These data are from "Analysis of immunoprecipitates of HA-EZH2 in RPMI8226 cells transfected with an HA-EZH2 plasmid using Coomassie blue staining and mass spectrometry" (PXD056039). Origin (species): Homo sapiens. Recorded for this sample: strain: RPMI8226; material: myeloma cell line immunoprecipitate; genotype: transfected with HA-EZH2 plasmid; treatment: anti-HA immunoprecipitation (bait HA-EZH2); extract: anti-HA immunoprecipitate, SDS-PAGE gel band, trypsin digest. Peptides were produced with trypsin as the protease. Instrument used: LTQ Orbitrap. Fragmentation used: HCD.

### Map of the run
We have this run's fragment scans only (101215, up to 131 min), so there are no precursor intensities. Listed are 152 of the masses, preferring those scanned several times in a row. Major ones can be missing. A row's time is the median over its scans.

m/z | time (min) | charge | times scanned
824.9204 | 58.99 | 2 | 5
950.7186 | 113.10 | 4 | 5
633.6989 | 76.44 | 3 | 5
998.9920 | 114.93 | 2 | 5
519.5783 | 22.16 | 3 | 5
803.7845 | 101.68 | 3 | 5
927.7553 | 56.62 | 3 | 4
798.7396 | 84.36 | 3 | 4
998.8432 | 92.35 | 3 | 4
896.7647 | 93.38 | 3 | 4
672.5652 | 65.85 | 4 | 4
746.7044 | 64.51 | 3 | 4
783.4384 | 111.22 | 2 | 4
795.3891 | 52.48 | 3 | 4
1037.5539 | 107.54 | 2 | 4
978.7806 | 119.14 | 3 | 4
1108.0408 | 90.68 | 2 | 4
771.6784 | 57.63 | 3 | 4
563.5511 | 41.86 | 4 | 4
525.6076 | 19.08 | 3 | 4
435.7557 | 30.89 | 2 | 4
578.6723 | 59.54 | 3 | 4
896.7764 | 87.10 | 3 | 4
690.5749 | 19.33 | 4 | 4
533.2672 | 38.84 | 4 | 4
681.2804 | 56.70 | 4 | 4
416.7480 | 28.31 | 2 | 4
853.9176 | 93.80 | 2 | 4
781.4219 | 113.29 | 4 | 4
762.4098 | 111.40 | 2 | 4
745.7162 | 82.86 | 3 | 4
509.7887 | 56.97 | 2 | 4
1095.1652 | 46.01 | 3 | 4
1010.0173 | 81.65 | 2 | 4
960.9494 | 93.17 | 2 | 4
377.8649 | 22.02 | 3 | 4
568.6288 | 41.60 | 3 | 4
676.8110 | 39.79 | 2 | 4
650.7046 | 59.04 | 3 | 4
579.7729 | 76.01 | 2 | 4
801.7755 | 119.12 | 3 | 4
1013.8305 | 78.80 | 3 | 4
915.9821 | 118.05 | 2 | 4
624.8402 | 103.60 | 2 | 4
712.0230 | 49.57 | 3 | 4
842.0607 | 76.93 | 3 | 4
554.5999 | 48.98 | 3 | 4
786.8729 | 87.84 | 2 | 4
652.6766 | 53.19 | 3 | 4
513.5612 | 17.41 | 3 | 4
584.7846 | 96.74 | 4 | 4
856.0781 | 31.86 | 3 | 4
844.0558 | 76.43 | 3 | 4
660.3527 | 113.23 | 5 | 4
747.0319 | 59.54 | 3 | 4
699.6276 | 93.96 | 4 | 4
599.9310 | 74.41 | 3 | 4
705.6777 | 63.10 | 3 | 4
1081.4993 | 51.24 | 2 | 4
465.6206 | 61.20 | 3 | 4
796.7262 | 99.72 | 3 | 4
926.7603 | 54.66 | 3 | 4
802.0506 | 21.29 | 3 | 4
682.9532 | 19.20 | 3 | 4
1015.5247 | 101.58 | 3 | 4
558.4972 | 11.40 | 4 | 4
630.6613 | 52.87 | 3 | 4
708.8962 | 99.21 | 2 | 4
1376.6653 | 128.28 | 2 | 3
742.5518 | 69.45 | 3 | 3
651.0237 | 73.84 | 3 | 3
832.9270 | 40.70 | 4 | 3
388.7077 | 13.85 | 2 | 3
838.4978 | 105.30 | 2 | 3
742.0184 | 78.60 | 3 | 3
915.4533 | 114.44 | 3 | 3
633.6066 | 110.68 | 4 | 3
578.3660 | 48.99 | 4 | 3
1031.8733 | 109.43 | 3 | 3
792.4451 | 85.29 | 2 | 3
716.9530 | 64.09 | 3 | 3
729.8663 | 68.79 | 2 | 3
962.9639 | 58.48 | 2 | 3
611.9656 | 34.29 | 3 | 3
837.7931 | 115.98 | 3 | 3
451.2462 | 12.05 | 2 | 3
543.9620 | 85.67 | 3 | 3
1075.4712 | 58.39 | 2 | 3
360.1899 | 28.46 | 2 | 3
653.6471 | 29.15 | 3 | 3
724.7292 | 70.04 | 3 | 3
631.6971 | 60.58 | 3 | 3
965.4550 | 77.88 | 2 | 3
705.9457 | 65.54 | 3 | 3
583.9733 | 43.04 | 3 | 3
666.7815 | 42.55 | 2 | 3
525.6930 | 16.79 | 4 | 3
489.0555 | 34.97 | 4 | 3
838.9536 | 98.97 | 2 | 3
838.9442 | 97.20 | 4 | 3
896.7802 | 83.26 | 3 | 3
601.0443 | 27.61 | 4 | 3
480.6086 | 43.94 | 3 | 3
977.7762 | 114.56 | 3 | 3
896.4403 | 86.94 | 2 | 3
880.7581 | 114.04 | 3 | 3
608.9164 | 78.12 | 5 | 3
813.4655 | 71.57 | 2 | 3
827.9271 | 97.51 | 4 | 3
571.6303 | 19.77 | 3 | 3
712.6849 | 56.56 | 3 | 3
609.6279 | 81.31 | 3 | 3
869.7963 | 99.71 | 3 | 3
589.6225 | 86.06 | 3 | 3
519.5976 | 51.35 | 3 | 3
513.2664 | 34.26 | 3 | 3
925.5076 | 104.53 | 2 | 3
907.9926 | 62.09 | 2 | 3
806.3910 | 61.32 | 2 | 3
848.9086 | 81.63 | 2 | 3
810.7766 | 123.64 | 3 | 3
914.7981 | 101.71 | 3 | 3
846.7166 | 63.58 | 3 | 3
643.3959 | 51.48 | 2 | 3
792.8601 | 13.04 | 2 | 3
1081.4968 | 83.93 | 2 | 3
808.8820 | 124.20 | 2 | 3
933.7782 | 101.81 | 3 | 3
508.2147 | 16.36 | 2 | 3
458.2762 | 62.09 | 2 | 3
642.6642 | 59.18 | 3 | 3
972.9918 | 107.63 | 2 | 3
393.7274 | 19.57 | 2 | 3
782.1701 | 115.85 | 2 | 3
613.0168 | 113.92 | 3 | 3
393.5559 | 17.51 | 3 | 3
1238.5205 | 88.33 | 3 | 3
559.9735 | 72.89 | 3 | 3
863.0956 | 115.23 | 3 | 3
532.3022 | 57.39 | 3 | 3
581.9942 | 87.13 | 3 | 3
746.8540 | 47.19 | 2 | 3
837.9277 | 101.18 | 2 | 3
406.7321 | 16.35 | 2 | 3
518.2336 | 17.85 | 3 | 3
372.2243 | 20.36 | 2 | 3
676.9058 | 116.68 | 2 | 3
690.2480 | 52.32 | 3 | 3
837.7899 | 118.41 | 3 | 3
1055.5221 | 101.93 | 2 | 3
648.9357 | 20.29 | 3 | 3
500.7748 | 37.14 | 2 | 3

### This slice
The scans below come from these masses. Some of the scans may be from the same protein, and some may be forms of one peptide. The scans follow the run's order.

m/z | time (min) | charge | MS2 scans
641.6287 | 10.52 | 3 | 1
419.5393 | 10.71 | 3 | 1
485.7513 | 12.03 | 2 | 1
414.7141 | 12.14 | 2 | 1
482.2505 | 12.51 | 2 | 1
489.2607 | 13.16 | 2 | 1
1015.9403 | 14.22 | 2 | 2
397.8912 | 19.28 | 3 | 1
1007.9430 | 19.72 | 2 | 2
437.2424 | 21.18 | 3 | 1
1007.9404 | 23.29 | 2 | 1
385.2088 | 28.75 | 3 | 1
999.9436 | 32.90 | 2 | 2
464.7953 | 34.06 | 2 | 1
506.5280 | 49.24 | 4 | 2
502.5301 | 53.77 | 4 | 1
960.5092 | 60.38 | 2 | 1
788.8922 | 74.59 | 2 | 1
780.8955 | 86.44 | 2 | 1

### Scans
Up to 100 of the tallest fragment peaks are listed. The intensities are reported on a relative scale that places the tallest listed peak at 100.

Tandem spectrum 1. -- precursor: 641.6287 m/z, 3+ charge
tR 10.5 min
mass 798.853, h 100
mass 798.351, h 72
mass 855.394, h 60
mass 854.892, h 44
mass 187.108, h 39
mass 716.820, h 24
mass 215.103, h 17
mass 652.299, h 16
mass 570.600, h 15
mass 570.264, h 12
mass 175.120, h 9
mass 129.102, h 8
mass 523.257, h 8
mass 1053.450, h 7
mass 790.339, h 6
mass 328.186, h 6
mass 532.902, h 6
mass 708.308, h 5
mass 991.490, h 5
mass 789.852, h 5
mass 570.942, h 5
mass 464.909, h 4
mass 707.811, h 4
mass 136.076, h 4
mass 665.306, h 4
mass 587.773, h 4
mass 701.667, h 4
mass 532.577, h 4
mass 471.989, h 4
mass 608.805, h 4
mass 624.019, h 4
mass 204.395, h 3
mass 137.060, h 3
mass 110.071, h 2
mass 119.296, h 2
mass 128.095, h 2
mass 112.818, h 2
Sequences that fit: {"DVIYEEESRHHHSER": "99%"}
From: DNA-binding protein SATB2 (SATB2, Q9UPW6)
Fragment assignments: 175.12 (y1), 665.31 (y5), 523.26 (y8++), 587.77 (y9++), 652.30 (y10++), 716.82 (y11++), 798.35 (y12++), 854.89 (y13++), 570.26 (y13+++), 215.10 (b2), 328.19 (b3), 707.81 (y11-H2O++), 708.31 (y11-NH3++), 187.11 (a2), 110.07 (imm(H)), 136.08 (imm(Y)), 570.60 (y13+++ isotope), 798.85 (y12++ isotope), 855.39 (y13++ isotope)

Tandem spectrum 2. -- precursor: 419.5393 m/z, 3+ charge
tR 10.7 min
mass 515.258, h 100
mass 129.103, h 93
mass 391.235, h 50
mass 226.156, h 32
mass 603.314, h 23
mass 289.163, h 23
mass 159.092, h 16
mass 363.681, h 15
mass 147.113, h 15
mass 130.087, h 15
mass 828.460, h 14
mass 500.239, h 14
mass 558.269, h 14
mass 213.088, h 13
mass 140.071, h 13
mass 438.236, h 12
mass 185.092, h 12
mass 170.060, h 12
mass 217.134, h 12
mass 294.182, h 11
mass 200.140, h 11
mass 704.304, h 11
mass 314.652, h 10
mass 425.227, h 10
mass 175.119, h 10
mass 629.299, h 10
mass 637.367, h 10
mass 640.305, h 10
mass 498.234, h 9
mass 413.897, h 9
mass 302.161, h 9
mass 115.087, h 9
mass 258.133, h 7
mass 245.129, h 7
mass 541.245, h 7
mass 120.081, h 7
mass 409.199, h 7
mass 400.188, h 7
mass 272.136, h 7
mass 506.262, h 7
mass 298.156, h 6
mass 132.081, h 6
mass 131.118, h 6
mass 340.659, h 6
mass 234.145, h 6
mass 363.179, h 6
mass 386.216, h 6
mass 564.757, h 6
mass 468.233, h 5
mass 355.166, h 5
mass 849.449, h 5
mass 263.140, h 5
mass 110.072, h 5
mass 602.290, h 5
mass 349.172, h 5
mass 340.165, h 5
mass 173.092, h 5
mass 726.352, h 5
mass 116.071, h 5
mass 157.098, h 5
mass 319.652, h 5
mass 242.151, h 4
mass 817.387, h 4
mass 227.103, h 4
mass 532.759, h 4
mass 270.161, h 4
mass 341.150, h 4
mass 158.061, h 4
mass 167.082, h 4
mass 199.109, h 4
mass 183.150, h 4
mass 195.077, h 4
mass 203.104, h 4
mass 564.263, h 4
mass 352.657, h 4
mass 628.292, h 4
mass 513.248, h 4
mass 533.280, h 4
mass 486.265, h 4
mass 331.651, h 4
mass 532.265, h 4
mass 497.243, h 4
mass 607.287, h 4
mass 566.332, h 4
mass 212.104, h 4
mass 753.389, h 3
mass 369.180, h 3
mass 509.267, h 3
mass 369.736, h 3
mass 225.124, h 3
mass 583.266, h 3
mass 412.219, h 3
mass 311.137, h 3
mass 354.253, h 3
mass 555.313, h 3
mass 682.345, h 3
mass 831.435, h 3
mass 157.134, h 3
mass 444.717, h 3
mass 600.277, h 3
Sequences that fit: {"WKENPSPENR": "98%"}
From: DNA-binding protein SATB2 (SATB2, Q9UPW6)
Fragment assignments: 175.12 (y1), 289.16 (y2), 515.26 (y4), 258.13 (y4++), 602.29 (y5), 558.27 (b4), 272.14 (y2-NH3), 497.24 (y4-H2O), 498.23 (y4-NH3), 298.16 (b2-NH3), 541.25 (b4-NH3), 319.65 (b5-NH3++), 159.09 (imm(W))
Probable second peptide in the scan: ETAKPKPDPFK (3+, m/z 419.90): 147.11 (y1), 294.18 (y2), 391.24 (y3), 506.26 (y4), 603.31 (y5), 828.46 (y7)

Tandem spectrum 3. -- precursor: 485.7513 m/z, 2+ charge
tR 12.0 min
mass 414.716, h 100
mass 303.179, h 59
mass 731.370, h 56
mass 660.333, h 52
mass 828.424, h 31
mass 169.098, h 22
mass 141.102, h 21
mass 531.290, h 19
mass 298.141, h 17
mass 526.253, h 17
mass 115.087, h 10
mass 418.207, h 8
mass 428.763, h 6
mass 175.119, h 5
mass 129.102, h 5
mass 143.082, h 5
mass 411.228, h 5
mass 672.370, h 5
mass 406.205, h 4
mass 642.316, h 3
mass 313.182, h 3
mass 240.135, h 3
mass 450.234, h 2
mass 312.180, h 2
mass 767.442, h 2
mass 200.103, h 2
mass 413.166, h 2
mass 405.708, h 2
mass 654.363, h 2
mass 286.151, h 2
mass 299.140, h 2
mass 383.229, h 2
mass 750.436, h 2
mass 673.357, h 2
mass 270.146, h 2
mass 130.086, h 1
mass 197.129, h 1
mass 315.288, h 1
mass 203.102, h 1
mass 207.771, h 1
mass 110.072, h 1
Sequences that fit: {"AAPAEIDQR": "99%"}
From: DNA-binding protein SATB2 (SATB2, Q9UPW6)
Fragment assignments: 175.12 (y1), 303.18 (y2), 418.21 (y3), 531.29 (y4), 660.33 (y5), 731.37 (y6), 828.42 (y7), 414.72 (y7++), 450.23 (y8++), 143.08 (b2), 240.14 (b3), 286.15 (y2-NH3), 642.32 (y5-H2O), 405.71 (y7-H2O++), 406.21 (y7-NH3++), 115.09 (a2), 141.10 (AP-CO internal), 169.10 (AP internal), 298.14 (PAE internal), 411.23 (PAEI internal), 526.25 (PAEID internal)

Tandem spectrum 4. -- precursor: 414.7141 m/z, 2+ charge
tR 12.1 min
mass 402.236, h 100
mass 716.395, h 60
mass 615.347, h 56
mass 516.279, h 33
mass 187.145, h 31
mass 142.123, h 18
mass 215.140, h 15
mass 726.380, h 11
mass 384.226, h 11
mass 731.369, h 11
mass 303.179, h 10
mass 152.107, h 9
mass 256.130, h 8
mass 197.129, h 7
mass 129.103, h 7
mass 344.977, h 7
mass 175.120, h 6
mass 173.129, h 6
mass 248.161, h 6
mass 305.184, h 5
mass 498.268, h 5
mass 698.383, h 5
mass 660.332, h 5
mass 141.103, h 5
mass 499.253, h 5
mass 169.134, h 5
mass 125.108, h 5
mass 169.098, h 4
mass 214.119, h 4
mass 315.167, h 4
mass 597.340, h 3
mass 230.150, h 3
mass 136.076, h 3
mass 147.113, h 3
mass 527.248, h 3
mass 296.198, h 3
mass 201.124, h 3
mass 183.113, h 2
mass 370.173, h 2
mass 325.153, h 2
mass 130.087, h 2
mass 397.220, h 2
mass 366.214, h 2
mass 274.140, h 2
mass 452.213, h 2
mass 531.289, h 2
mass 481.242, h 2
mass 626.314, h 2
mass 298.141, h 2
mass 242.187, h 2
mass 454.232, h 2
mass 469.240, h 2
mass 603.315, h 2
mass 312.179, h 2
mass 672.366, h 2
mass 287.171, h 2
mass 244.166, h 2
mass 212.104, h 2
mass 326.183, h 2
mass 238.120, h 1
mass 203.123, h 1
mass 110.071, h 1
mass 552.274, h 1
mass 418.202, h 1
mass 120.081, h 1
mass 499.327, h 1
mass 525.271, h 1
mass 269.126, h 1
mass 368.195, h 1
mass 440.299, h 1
Compared with scan 3, the neutral mass is about 142.07 Da lighter. Recurring here: that scan's y1, y2, y3, y4, y5 and y6.
Sequences that fit: {"PAEIDQR": "80%"}
From: DNA-binding protein SATB2 (SATB2, Q9UPW6), if the peptide is right
Fragment assignments: 175.12 (y1), 303.18 (y2), 418.20 (y3), 531.29 (y4), 660.33 (y5), 731.37 (y6), 169.10 (b2), 298.14 (b3), 141.10 (a2)

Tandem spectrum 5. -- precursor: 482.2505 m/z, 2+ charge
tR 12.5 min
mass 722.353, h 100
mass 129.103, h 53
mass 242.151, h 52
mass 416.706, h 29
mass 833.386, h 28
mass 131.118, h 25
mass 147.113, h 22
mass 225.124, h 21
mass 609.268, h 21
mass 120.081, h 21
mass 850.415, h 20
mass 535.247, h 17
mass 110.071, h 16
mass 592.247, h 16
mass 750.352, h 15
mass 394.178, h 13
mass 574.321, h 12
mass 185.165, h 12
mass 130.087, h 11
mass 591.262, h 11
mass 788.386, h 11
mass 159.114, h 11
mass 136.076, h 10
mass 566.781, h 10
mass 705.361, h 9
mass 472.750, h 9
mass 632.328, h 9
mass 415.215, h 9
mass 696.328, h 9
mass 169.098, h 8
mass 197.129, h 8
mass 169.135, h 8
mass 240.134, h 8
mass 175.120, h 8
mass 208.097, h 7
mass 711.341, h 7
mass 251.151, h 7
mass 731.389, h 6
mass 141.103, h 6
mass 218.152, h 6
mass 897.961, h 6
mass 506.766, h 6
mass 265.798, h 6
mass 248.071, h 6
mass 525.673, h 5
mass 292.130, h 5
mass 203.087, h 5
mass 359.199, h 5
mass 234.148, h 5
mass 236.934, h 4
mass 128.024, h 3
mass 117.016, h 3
Sequences that fit: {"IQLQSC(cam)SK": "99%"}
From: DNA-binding protein SATB2 (SATB2, Q9UPW6)
Fragment assignments: 147.11 (y1), 234.15 (y2), 394.18 (y3), 609.27 (y5), 722.35 (y6), 850.42 (y7), 242.15 (b2), 129.10 (y1-H2O), 130.09 (y1-NH3), 591.26 (y5-H2O), 592.25 (y5-NH3), 833.39 (y7-NH3), 416.71 (y7-H2O++), 225.12 (b2-NH3), 248.07 (SC(cam) internal)

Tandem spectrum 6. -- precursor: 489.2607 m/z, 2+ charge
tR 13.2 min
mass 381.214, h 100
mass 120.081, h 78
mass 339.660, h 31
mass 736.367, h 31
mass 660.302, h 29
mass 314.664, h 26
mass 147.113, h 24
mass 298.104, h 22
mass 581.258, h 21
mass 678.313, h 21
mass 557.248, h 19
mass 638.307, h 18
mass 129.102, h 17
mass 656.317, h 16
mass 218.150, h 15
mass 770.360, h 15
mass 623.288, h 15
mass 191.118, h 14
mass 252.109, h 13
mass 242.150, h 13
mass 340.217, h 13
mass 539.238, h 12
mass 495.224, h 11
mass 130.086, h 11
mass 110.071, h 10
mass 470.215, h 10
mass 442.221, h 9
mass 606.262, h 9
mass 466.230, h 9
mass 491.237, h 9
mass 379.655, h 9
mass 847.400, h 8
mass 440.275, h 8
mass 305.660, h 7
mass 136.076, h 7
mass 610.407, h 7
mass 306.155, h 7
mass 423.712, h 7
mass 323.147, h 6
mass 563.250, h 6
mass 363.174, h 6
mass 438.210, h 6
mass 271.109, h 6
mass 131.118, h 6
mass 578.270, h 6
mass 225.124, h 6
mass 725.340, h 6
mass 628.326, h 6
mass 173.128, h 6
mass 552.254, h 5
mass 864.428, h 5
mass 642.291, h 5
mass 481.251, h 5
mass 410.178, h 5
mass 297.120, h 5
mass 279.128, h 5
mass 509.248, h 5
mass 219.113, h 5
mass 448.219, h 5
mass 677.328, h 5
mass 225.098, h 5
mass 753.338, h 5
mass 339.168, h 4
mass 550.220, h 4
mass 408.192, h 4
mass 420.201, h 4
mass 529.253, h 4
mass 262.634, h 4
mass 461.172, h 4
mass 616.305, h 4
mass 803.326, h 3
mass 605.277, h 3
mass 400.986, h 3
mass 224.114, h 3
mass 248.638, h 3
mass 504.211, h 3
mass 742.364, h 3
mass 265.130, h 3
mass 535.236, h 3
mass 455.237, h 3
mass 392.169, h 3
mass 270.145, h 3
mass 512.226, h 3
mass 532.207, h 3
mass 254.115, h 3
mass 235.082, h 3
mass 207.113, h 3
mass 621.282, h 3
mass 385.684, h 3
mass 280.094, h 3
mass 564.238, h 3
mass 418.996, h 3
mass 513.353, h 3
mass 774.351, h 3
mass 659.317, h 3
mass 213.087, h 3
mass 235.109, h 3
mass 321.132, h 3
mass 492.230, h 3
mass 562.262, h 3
Sequences that fit: {"IQLQSC(pam)SK": "40%"}
From: DNA-binding protein SATB2 (SATB2, Q9UPW6), if the peptide is right
Fragment assignments: 147.11 (y1), 408.19 (y3), 495.22 (y4), 623.29 (y5), 736.37 (y6), 864.43 (y7), 242.15 (b2), 129.10 (y1-H2O), 130.09 (y1-NH3), 605.28 (y5-H2O), 606.26 (y5-NH3), 847.40 (y7-NH3), 423.71 (y7-H2O++), 225.12 (b2-NH3)

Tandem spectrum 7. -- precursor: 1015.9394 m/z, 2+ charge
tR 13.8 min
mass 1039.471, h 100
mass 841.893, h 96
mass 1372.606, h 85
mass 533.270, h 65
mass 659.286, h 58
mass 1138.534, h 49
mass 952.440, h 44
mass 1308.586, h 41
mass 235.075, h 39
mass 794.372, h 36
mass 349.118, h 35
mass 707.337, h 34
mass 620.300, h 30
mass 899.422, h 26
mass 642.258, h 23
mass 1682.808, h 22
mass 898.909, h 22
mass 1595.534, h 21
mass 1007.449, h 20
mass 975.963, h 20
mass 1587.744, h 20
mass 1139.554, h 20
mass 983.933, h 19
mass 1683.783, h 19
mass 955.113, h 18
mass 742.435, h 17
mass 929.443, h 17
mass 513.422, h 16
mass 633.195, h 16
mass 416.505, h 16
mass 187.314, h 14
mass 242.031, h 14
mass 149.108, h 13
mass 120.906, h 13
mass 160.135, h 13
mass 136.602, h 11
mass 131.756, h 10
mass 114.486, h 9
Sequences that fit: {"SM(ox)NPNVSM(ox)VSSASSSPSSSR": "99%"}
From: DNA-binding protein SATB2 (SATB2, Q9UPW6)
Fragment assignments: 533.27 (y5), 620.30 (y6), 707.34 (y7), 794.37 (y8), 952.44 (y10), 1039.47 (y11), 1138.53 (y12), 1372.61 (y14), 841.89 (y17++), 898.91 (y18++), 235.08 (b2), 349.12 (b3), 659.29 (b6), 642.26 (b6-NH3)

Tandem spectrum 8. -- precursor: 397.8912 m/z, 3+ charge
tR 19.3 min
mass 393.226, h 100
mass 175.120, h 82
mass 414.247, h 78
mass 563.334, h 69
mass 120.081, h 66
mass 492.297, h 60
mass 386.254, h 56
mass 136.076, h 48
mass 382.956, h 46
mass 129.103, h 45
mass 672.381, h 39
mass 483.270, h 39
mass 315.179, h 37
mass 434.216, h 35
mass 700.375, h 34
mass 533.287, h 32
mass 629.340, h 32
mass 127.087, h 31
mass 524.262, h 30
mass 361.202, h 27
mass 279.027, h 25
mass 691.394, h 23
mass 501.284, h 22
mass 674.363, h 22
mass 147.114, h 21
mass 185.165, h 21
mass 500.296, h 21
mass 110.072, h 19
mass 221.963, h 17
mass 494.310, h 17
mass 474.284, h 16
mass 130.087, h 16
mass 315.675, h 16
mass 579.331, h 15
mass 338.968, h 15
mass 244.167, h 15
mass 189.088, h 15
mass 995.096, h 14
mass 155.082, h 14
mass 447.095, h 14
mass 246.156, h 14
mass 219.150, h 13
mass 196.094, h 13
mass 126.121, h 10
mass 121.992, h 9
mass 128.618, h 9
Sequences that fit: {"RASVSQAVFAR": "99%"}
From: DNA-binding protein SATB2 (SATB2, Q9UPW6)
Fragment assignments: 175.12 (y1), 246.16 (y2), 393.23 (y3), 492.30 (y4), 563.33 (y5), 691.39 (y6), 315.18 (b3), 414.25 (b4), 501.28 (b5), 629.34 (b6), 700.38 (b7), 474.28 (y4-H2O), 674.36 (y6-NH3), 483.27 (b5-H2O), 386.25 (a4), 672.38 (a7), 120.08 (imm(F))

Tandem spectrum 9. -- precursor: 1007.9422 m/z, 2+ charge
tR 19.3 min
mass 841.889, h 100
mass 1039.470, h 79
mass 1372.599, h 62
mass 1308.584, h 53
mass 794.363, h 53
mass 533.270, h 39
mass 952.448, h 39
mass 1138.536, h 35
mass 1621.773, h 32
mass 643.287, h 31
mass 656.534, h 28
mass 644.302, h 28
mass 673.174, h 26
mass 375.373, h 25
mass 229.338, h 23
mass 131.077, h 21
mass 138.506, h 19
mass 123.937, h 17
Compared with scan 7, the neutral mass is about 15.99 Da lighter. Shared peaks include that scan's y5, y8, y10, y11, y12, y14 and y17++. Moved by the same mass: scan 7's b6 to 643.29.
Sequences that fit: {"SMNPNVSM(ox)VSSASSSPSSSR": "90%"}
From: DNA-binding protein SATB2 (SATB2, Q9UPW6)
Fragment assignments: 533.27 (y5), 794.36 (y8), 952.45 (y10), 1039.47 (y11), 1138.54 (y12), 1372.60 (y14), 841.89 (y17++), 643.29 (b6)

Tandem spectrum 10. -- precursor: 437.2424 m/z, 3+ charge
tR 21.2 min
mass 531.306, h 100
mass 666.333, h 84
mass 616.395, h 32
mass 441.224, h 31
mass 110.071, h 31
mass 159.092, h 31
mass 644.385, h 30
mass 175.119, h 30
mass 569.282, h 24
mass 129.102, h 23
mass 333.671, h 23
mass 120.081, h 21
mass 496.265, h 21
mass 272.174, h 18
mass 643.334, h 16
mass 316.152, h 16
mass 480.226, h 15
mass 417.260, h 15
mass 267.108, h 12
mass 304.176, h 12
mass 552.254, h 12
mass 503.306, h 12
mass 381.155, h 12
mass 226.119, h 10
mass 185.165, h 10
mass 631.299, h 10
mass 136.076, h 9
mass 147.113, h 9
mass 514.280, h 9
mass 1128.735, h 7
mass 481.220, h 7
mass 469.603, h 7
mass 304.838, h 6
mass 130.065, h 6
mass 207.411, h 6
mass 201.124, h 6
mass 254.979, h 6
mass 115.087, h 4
Sequences that fit: {"RFLNLPQHER": "99%"}
From: DNA-binding protein SATB2 (SATB2, Q9UPW6)
Fragment assignments: 175.12 (y1), 441.22 (y3), 569.28 (y4), 666.33 (y5), 333.67 (y5++), 304.18 (b2), 417.26 (b3), 531.31 (b4), 644.39 (b5), 552.25 (y4-NH3), 514.28 (b4-NH3), 616.40 (a5), 226.12 (PQ internal), 267.11 (HE internal), 110.07 (imm(H)), 120.08 (imm(F))

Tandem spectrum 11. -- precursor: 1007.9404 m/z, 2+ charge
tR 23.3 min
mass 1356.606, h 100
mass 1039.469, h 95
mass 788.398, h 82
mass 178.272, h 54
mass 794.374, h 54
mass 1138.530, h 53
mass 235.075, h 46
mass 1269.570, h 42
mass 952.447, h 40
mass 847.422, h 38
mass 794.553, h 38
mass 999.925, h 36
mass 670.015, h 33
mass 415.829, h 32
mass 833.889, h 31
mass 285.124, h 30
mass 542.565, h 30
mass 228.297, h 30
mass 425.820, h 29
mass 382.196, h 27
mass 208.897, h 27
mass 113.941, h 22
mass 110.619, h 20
The same precursor as scan 9, but 4 min later. A modification may sit on another residue here, which would move the fragments between the two sites. The peaks in common include that scan's y8, y10, y11 and y12.
Sequences that fit: {"SM(ox)NPNVSMVSSASSSPSSSR": "90%"}
From: DNA-binding protein SATB2 (SATB2, Q9UPW6)
Fragment assignments: 794.37 (y8), 952.45 (y10), 1039.47 (y11), 1138.53 (y12), 1269.57 (y13), 1356.61 (y14), 833.89 (y17++), 235.08 (b2)

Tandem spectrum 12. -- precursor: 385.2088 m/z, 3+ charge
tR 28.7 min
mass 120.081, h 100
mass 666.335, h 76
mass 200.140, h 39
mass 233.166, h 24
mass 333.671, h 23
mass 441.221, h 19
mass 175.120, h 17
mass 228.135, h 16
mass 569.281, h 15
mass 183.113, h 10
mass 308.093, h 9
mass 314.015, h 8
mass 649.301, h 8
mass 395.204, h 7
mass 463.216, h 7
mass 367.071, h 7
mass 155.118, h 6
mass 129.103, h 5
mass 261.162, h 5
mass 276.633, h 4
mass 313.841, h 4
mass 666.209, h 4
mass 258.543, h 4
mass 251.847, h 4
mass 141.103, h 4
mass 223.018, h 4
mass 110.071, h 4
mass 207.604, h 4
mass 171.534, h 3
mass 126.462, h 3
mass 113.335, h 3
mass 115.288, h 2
Compared with scan 10, the neutral mass is about 156.10 Da lighter. The peaks in common include that scan's y1, y3, y4, y5 and y5++. Moved by the same mass: that scan's b3 to 261.16 (b2 here).
Sequences that fit: {"FLNLPQHER": "99%"}
From: DNA-binding protein SATB2 (SATB2, Q9UPW6)
Fragment assignments: 175.12 (y1), 441.22 (y3), 569.28 (y4), 666.34 (y5), 333.67 (y5++), 261.16 (b2), 276.63 (y4-NH3++), 649.30 (y5-NH3), 233.17 (a2), 200.14 (LN-CO internal), 228.14 (LN internal), 110.07 (imm(H)), 120.08 (imm(F))

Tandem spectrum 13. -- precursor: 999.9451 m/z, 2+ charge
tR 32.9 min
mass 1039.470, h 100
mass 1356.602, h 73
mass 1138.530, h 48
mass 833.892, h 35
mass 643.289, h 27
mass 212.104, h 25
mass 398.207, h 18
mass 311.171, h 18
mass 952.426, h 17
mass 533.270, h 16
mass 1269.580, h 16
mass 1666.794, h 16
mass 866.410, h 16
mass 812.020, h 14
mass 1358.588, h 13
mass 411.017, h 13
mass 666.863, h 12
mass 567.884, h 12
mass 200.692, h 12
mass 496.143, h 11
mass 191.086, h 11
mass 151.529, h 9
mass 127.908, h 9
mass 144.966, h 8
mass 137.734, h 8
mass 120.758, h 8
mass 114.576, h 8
Compared with scan 11, the neutral mass is about 15.99 Da lighter. Recurring here: that scan's y11, y12, y13, y14 and y17++.
Sequences that fit: {"SMNPNVSMVSSASSSPSSSR": "90%"}
From: DNA-binding protein SATB2 (SATB2, Q9UPW6)
Fragment assignments: 533.27 (y5), 1039.47 (y11), 1138.53 (y12), 1269.58 (y13), 1356.60 (y14), 833.89 (y17++), 643.29 (b6), 191.09 (a2), 212.10 (NP internal), 311.17 (PNV internal), 398.21 (PNVS internal)

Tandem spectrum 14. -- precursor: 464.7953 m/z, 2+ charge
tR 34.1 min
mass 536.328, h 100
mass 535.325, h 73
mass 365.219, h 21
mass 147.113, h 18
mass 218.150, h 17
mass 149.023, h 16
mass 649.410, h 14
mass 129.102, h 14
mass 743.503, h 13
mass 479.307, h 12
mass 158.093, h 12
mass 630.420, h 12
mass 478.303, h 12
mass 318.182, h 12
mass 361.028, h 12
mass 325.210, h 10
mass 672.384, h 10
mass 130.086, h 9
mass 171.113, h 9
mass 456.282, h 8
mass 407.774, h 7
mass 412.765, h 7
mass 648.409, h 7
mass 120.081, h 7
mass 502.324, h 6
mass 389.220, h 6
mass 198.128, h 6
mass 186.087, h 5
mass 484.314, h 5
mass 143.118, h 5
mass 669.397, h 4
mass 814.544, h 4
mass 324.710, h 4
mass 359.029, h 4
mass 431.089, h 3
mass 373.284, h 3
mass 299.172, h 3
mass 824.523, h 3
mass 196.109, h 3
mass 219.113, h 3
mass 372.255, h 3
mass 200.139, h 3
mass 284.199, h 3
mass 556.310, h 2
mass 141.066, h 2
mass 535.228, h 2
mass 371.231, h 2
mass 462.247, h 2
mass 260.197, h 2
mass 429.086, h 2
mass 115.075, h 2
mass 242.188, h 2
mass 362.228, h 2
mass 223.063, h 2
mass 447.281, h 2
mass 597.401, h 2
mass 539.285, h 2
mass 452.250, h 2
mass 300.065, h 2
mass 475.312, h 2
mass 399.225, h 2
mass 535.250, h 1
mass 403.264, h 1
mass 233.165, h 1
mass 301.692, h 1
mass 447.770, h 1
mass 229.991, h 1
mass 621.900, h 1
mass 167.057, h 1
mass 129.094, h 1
Sequences that fit: {"NALKELLK": "99%"}
From: DNA-binding protein SATB2 (SATB2, Q9UPW6)
Fragment assignments: 147.11 (y1), 260.20 (y2), 373.28 (y3), 502.32 (y4), 630.42 (y5), 743.50 (y6), 372.26 (y6++), 814.54 (y7), 407.77 (y7++), 186.09 (b2), 299.17 (b3), 556.31 (b5), 669.40 (b6), 129.10 (y1-H2O), 130.09 (y1-NH3), 242.19 (y2-H2O), 484.31 (y4-H2O), 539.29 (b5-NH3), 158.09 (a2), 456.28 (prec-NH3++), 371.23 (LKE internal)

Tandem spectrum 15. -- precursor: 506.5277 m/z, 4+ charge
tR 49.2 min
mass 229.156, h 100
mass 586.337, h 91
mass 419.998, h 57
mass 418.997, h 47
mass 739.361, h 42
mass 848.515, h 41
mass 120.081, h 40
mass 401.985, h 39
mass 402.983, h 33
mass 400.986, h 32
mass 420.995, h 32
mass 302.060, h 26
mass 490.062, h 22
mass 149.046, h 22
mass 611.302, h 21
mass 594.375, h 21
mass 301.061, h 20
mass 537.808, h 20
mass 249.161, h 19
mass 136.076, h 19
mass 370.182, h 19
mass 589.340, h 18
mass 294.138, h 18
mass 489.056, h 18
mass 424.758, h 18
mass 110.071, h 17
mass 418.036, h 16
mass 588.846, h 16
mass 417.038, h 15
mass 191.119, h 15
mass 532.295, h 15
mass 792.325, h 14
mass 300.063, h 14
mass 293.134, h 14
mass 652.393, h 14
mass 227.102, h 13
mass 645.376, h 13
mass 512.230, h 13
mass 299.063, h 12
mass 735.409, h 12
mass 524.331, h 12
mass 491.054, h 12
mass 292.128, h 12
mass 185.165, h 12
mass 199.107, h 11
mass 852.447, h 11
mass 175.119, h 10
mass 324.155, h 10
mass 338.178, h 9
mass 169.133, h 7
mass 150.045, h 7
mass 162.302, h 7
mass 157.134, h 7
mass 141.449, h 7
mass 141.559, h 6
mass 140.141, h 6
Sequences that fit: {"M(ox)QHVVQLPPEPVQVLHR": "99%"}
From: DNA-binding protein SATB2 (SATB2, Q9UPW6)
Fragment assignments: 175.12 (y1), 524.33 (y4), 652.39 (y5), 848.52 (y7), 424.76 (y7++), 537.81 (y9++), 586.34 (y10++), 512.23 (b4), 611.30 (b5), 739.36 (b6), 370.18 (b6++), 852.45 (b7), 324.16 (PPE internal), 110.07 (imm(H))

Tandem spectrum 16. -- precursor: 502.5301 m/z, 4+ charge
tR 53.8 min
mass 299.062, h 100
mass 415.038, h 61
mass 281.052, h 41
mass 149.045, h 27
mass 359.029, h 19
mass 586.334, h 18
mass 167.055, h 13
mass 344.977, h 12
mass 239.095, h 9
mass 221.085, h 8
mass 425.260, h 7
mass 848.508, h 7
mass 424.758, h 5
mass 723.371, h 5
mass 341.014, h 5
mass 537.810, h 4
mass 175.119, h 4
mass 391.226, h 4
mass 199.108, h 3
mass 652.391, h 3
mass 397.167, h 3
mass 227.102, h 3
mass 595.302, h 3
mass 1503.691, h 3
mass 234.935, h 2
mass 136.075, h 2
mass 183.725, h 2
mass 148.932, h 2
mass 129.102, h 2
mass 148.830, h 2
Relative to scan 15, this peptide measures about 15.99 Da lighter. The peaks in common include scan 15's y1, y5, y7, y7++, y9++ and y10++. Moved by the same mass: that scan's b5 to 595.30, b6 to 723.37.
Sequences that fit: {"MQHVVQLPPEPVQVLHR": "99%"}
From: DNA-binding protein SATB2 (SATB2, Q9UPW6)
Fragment assignments: 175.12 (y1), 425.26 (y3), 652.39 (y5), 848.51 (y7), 424.76 (y7++), 537.81 (y9++), 586.33 (y10++), 391.23 (y10+++), 397.17 (b3), 595.30 (b5), 723.37 (b6)

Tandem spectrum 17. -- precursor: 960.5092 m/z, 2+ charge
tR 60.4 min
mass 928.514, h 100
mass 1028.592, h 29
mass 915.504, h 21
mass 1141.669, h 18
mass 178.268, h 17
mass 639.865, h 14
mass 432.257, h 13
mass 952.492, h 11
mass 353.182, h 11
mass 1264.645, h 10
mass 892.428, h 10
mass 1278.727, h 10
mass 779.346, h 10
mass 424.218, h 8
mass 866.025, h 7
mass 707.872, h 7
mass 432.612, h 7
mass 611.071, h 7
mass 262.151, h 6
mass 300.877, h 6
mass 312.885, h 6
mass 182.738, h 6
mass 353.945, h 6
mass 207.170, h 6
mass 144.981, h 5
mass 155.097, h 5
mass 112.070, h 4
Sequences that fit: {"(pyro)-QQIAM(ox)AHLINQQIAVSR": "99%"}
From: DNA-binding protein SATB2 (SATB2, Q9UPW6)
Fragment assignments: 262.15 (y2), 432.26 (y4), 915.50 (y8), 1028.59 (y9), 1141.67 (y10), 1278.73 (y11), 639.87 (y11++), 353.18 (b3), 424.22 (b4), 779.35 (b7), 892.43 (b8), 928.51 (prec-CH4SO++)

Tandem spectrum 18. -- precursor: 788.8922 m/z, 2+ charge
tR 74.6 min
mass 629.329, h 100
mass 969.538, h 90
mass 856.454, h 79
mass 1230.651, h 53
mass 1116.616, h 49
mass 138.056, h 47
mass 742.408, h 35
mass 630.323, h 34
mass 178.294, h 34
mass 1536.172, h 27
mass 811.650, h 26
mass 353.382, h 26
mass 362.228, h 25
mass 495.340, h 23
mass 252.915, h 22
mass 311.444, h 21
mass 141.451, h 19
Sequences that fit: {"AM(ox)QNFLNLPEVER": "99%"}
From: DNA-binding protein SATB2 (SATB2, Q9UPW6)
Fragment assignments: 629.33 (y5), 742.41 (y6), 856.45 (y7), 969.54 (y8), 1116.62 (y9), 1230.65 (y10)

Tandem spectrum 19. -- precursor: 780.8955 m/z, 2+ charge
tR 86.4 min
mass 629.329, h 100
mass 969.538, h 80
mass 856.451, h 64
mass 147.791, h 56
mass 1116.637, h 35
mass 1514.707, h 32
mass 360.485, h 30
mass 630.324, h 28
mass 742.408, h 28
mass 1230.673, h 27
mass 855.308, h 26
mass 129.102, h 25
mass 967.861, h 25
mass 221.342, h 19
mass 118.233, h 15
Compared with scan 18, the neutral mass is about 15.99 Da lighter. The peaks in common include scan 18's y5, y6, y7 and y8.
Sequences that fit: {"AMQNFLNLPEVER": "90%"}
From: DNA-binding protein SATB2 (SATB2, Q9UPW6)
Fragment assignments: 629.33 (y5), 742.41 (y6), 856.45 (y7), 969.54 (y8)

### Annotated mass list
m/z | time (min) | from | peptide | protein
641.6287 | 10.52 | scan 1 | DVIYEEESRHHHSER | SATB2
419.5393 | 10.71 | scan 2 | WKENPSPENR | SATB2
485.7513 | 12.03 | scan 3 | AAPAEIDQR | SATB2
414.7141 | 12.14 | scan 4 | PAEIDQR (uncertain) | SATB2, if the peptide is right
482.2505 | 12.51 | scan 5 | IQLQSC(cam)SK | SATB2
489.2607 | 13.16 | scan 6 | IQLQSC(pam)SK (only a guess) | SATB2, if the peptide is right
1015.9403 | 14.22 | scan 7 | SM(ox)NPNVSM(ox)VSSASSSPSSSR | SATB2
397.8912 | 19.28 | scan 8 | RASVSQAVFAR | SATB2
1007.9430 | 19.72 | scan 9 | SMNPNVSM(ox)VSSASSSPSSSR | SATB2
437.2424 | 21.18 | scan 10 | RFLNLPQHER | SATB2
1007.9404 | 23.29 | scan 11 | SM(ox)NPNVSMVSSASSSPSSSR | SATB2
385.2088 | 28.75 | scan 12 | FLNLPQHER | SATB2
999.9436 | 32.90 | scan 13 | SMNPNVSMVSSASSSPSSSR | SATB2
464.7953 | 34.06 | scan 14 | NALKELLK | SATB2
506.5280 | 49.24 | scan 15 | M(ox)QHVVQLPPEPVQVLHR | SATB2
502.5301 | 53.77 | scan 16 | MQHVVQLPPEPVQVLHR | SATB2
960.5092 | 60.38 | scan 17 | (pyro)-QQIAM(ox)AHLINQQIAVSR | SATB2
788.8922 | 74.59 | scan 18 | AM(ox)QNFLNLPEVER | SATB2
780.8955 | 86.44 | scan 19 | AMQNFLNLPEVER | SATB2

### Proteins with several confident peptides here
- Scans 1, 2, 3, 5, 7, 8, 9, 10, 11, 12, 13, 14, 15, 16, 17, 18 and 19: 12 peptides of DNA-binding protein SATB2 (SATB2, Q9UPW6). These scans cover residues 154-161, 177-184, 309-325, 374-384, 417-429, 440-459, 523-532, 543-584 and 725-733 of its 733 residues. Scans 4 and 6 may belong here too.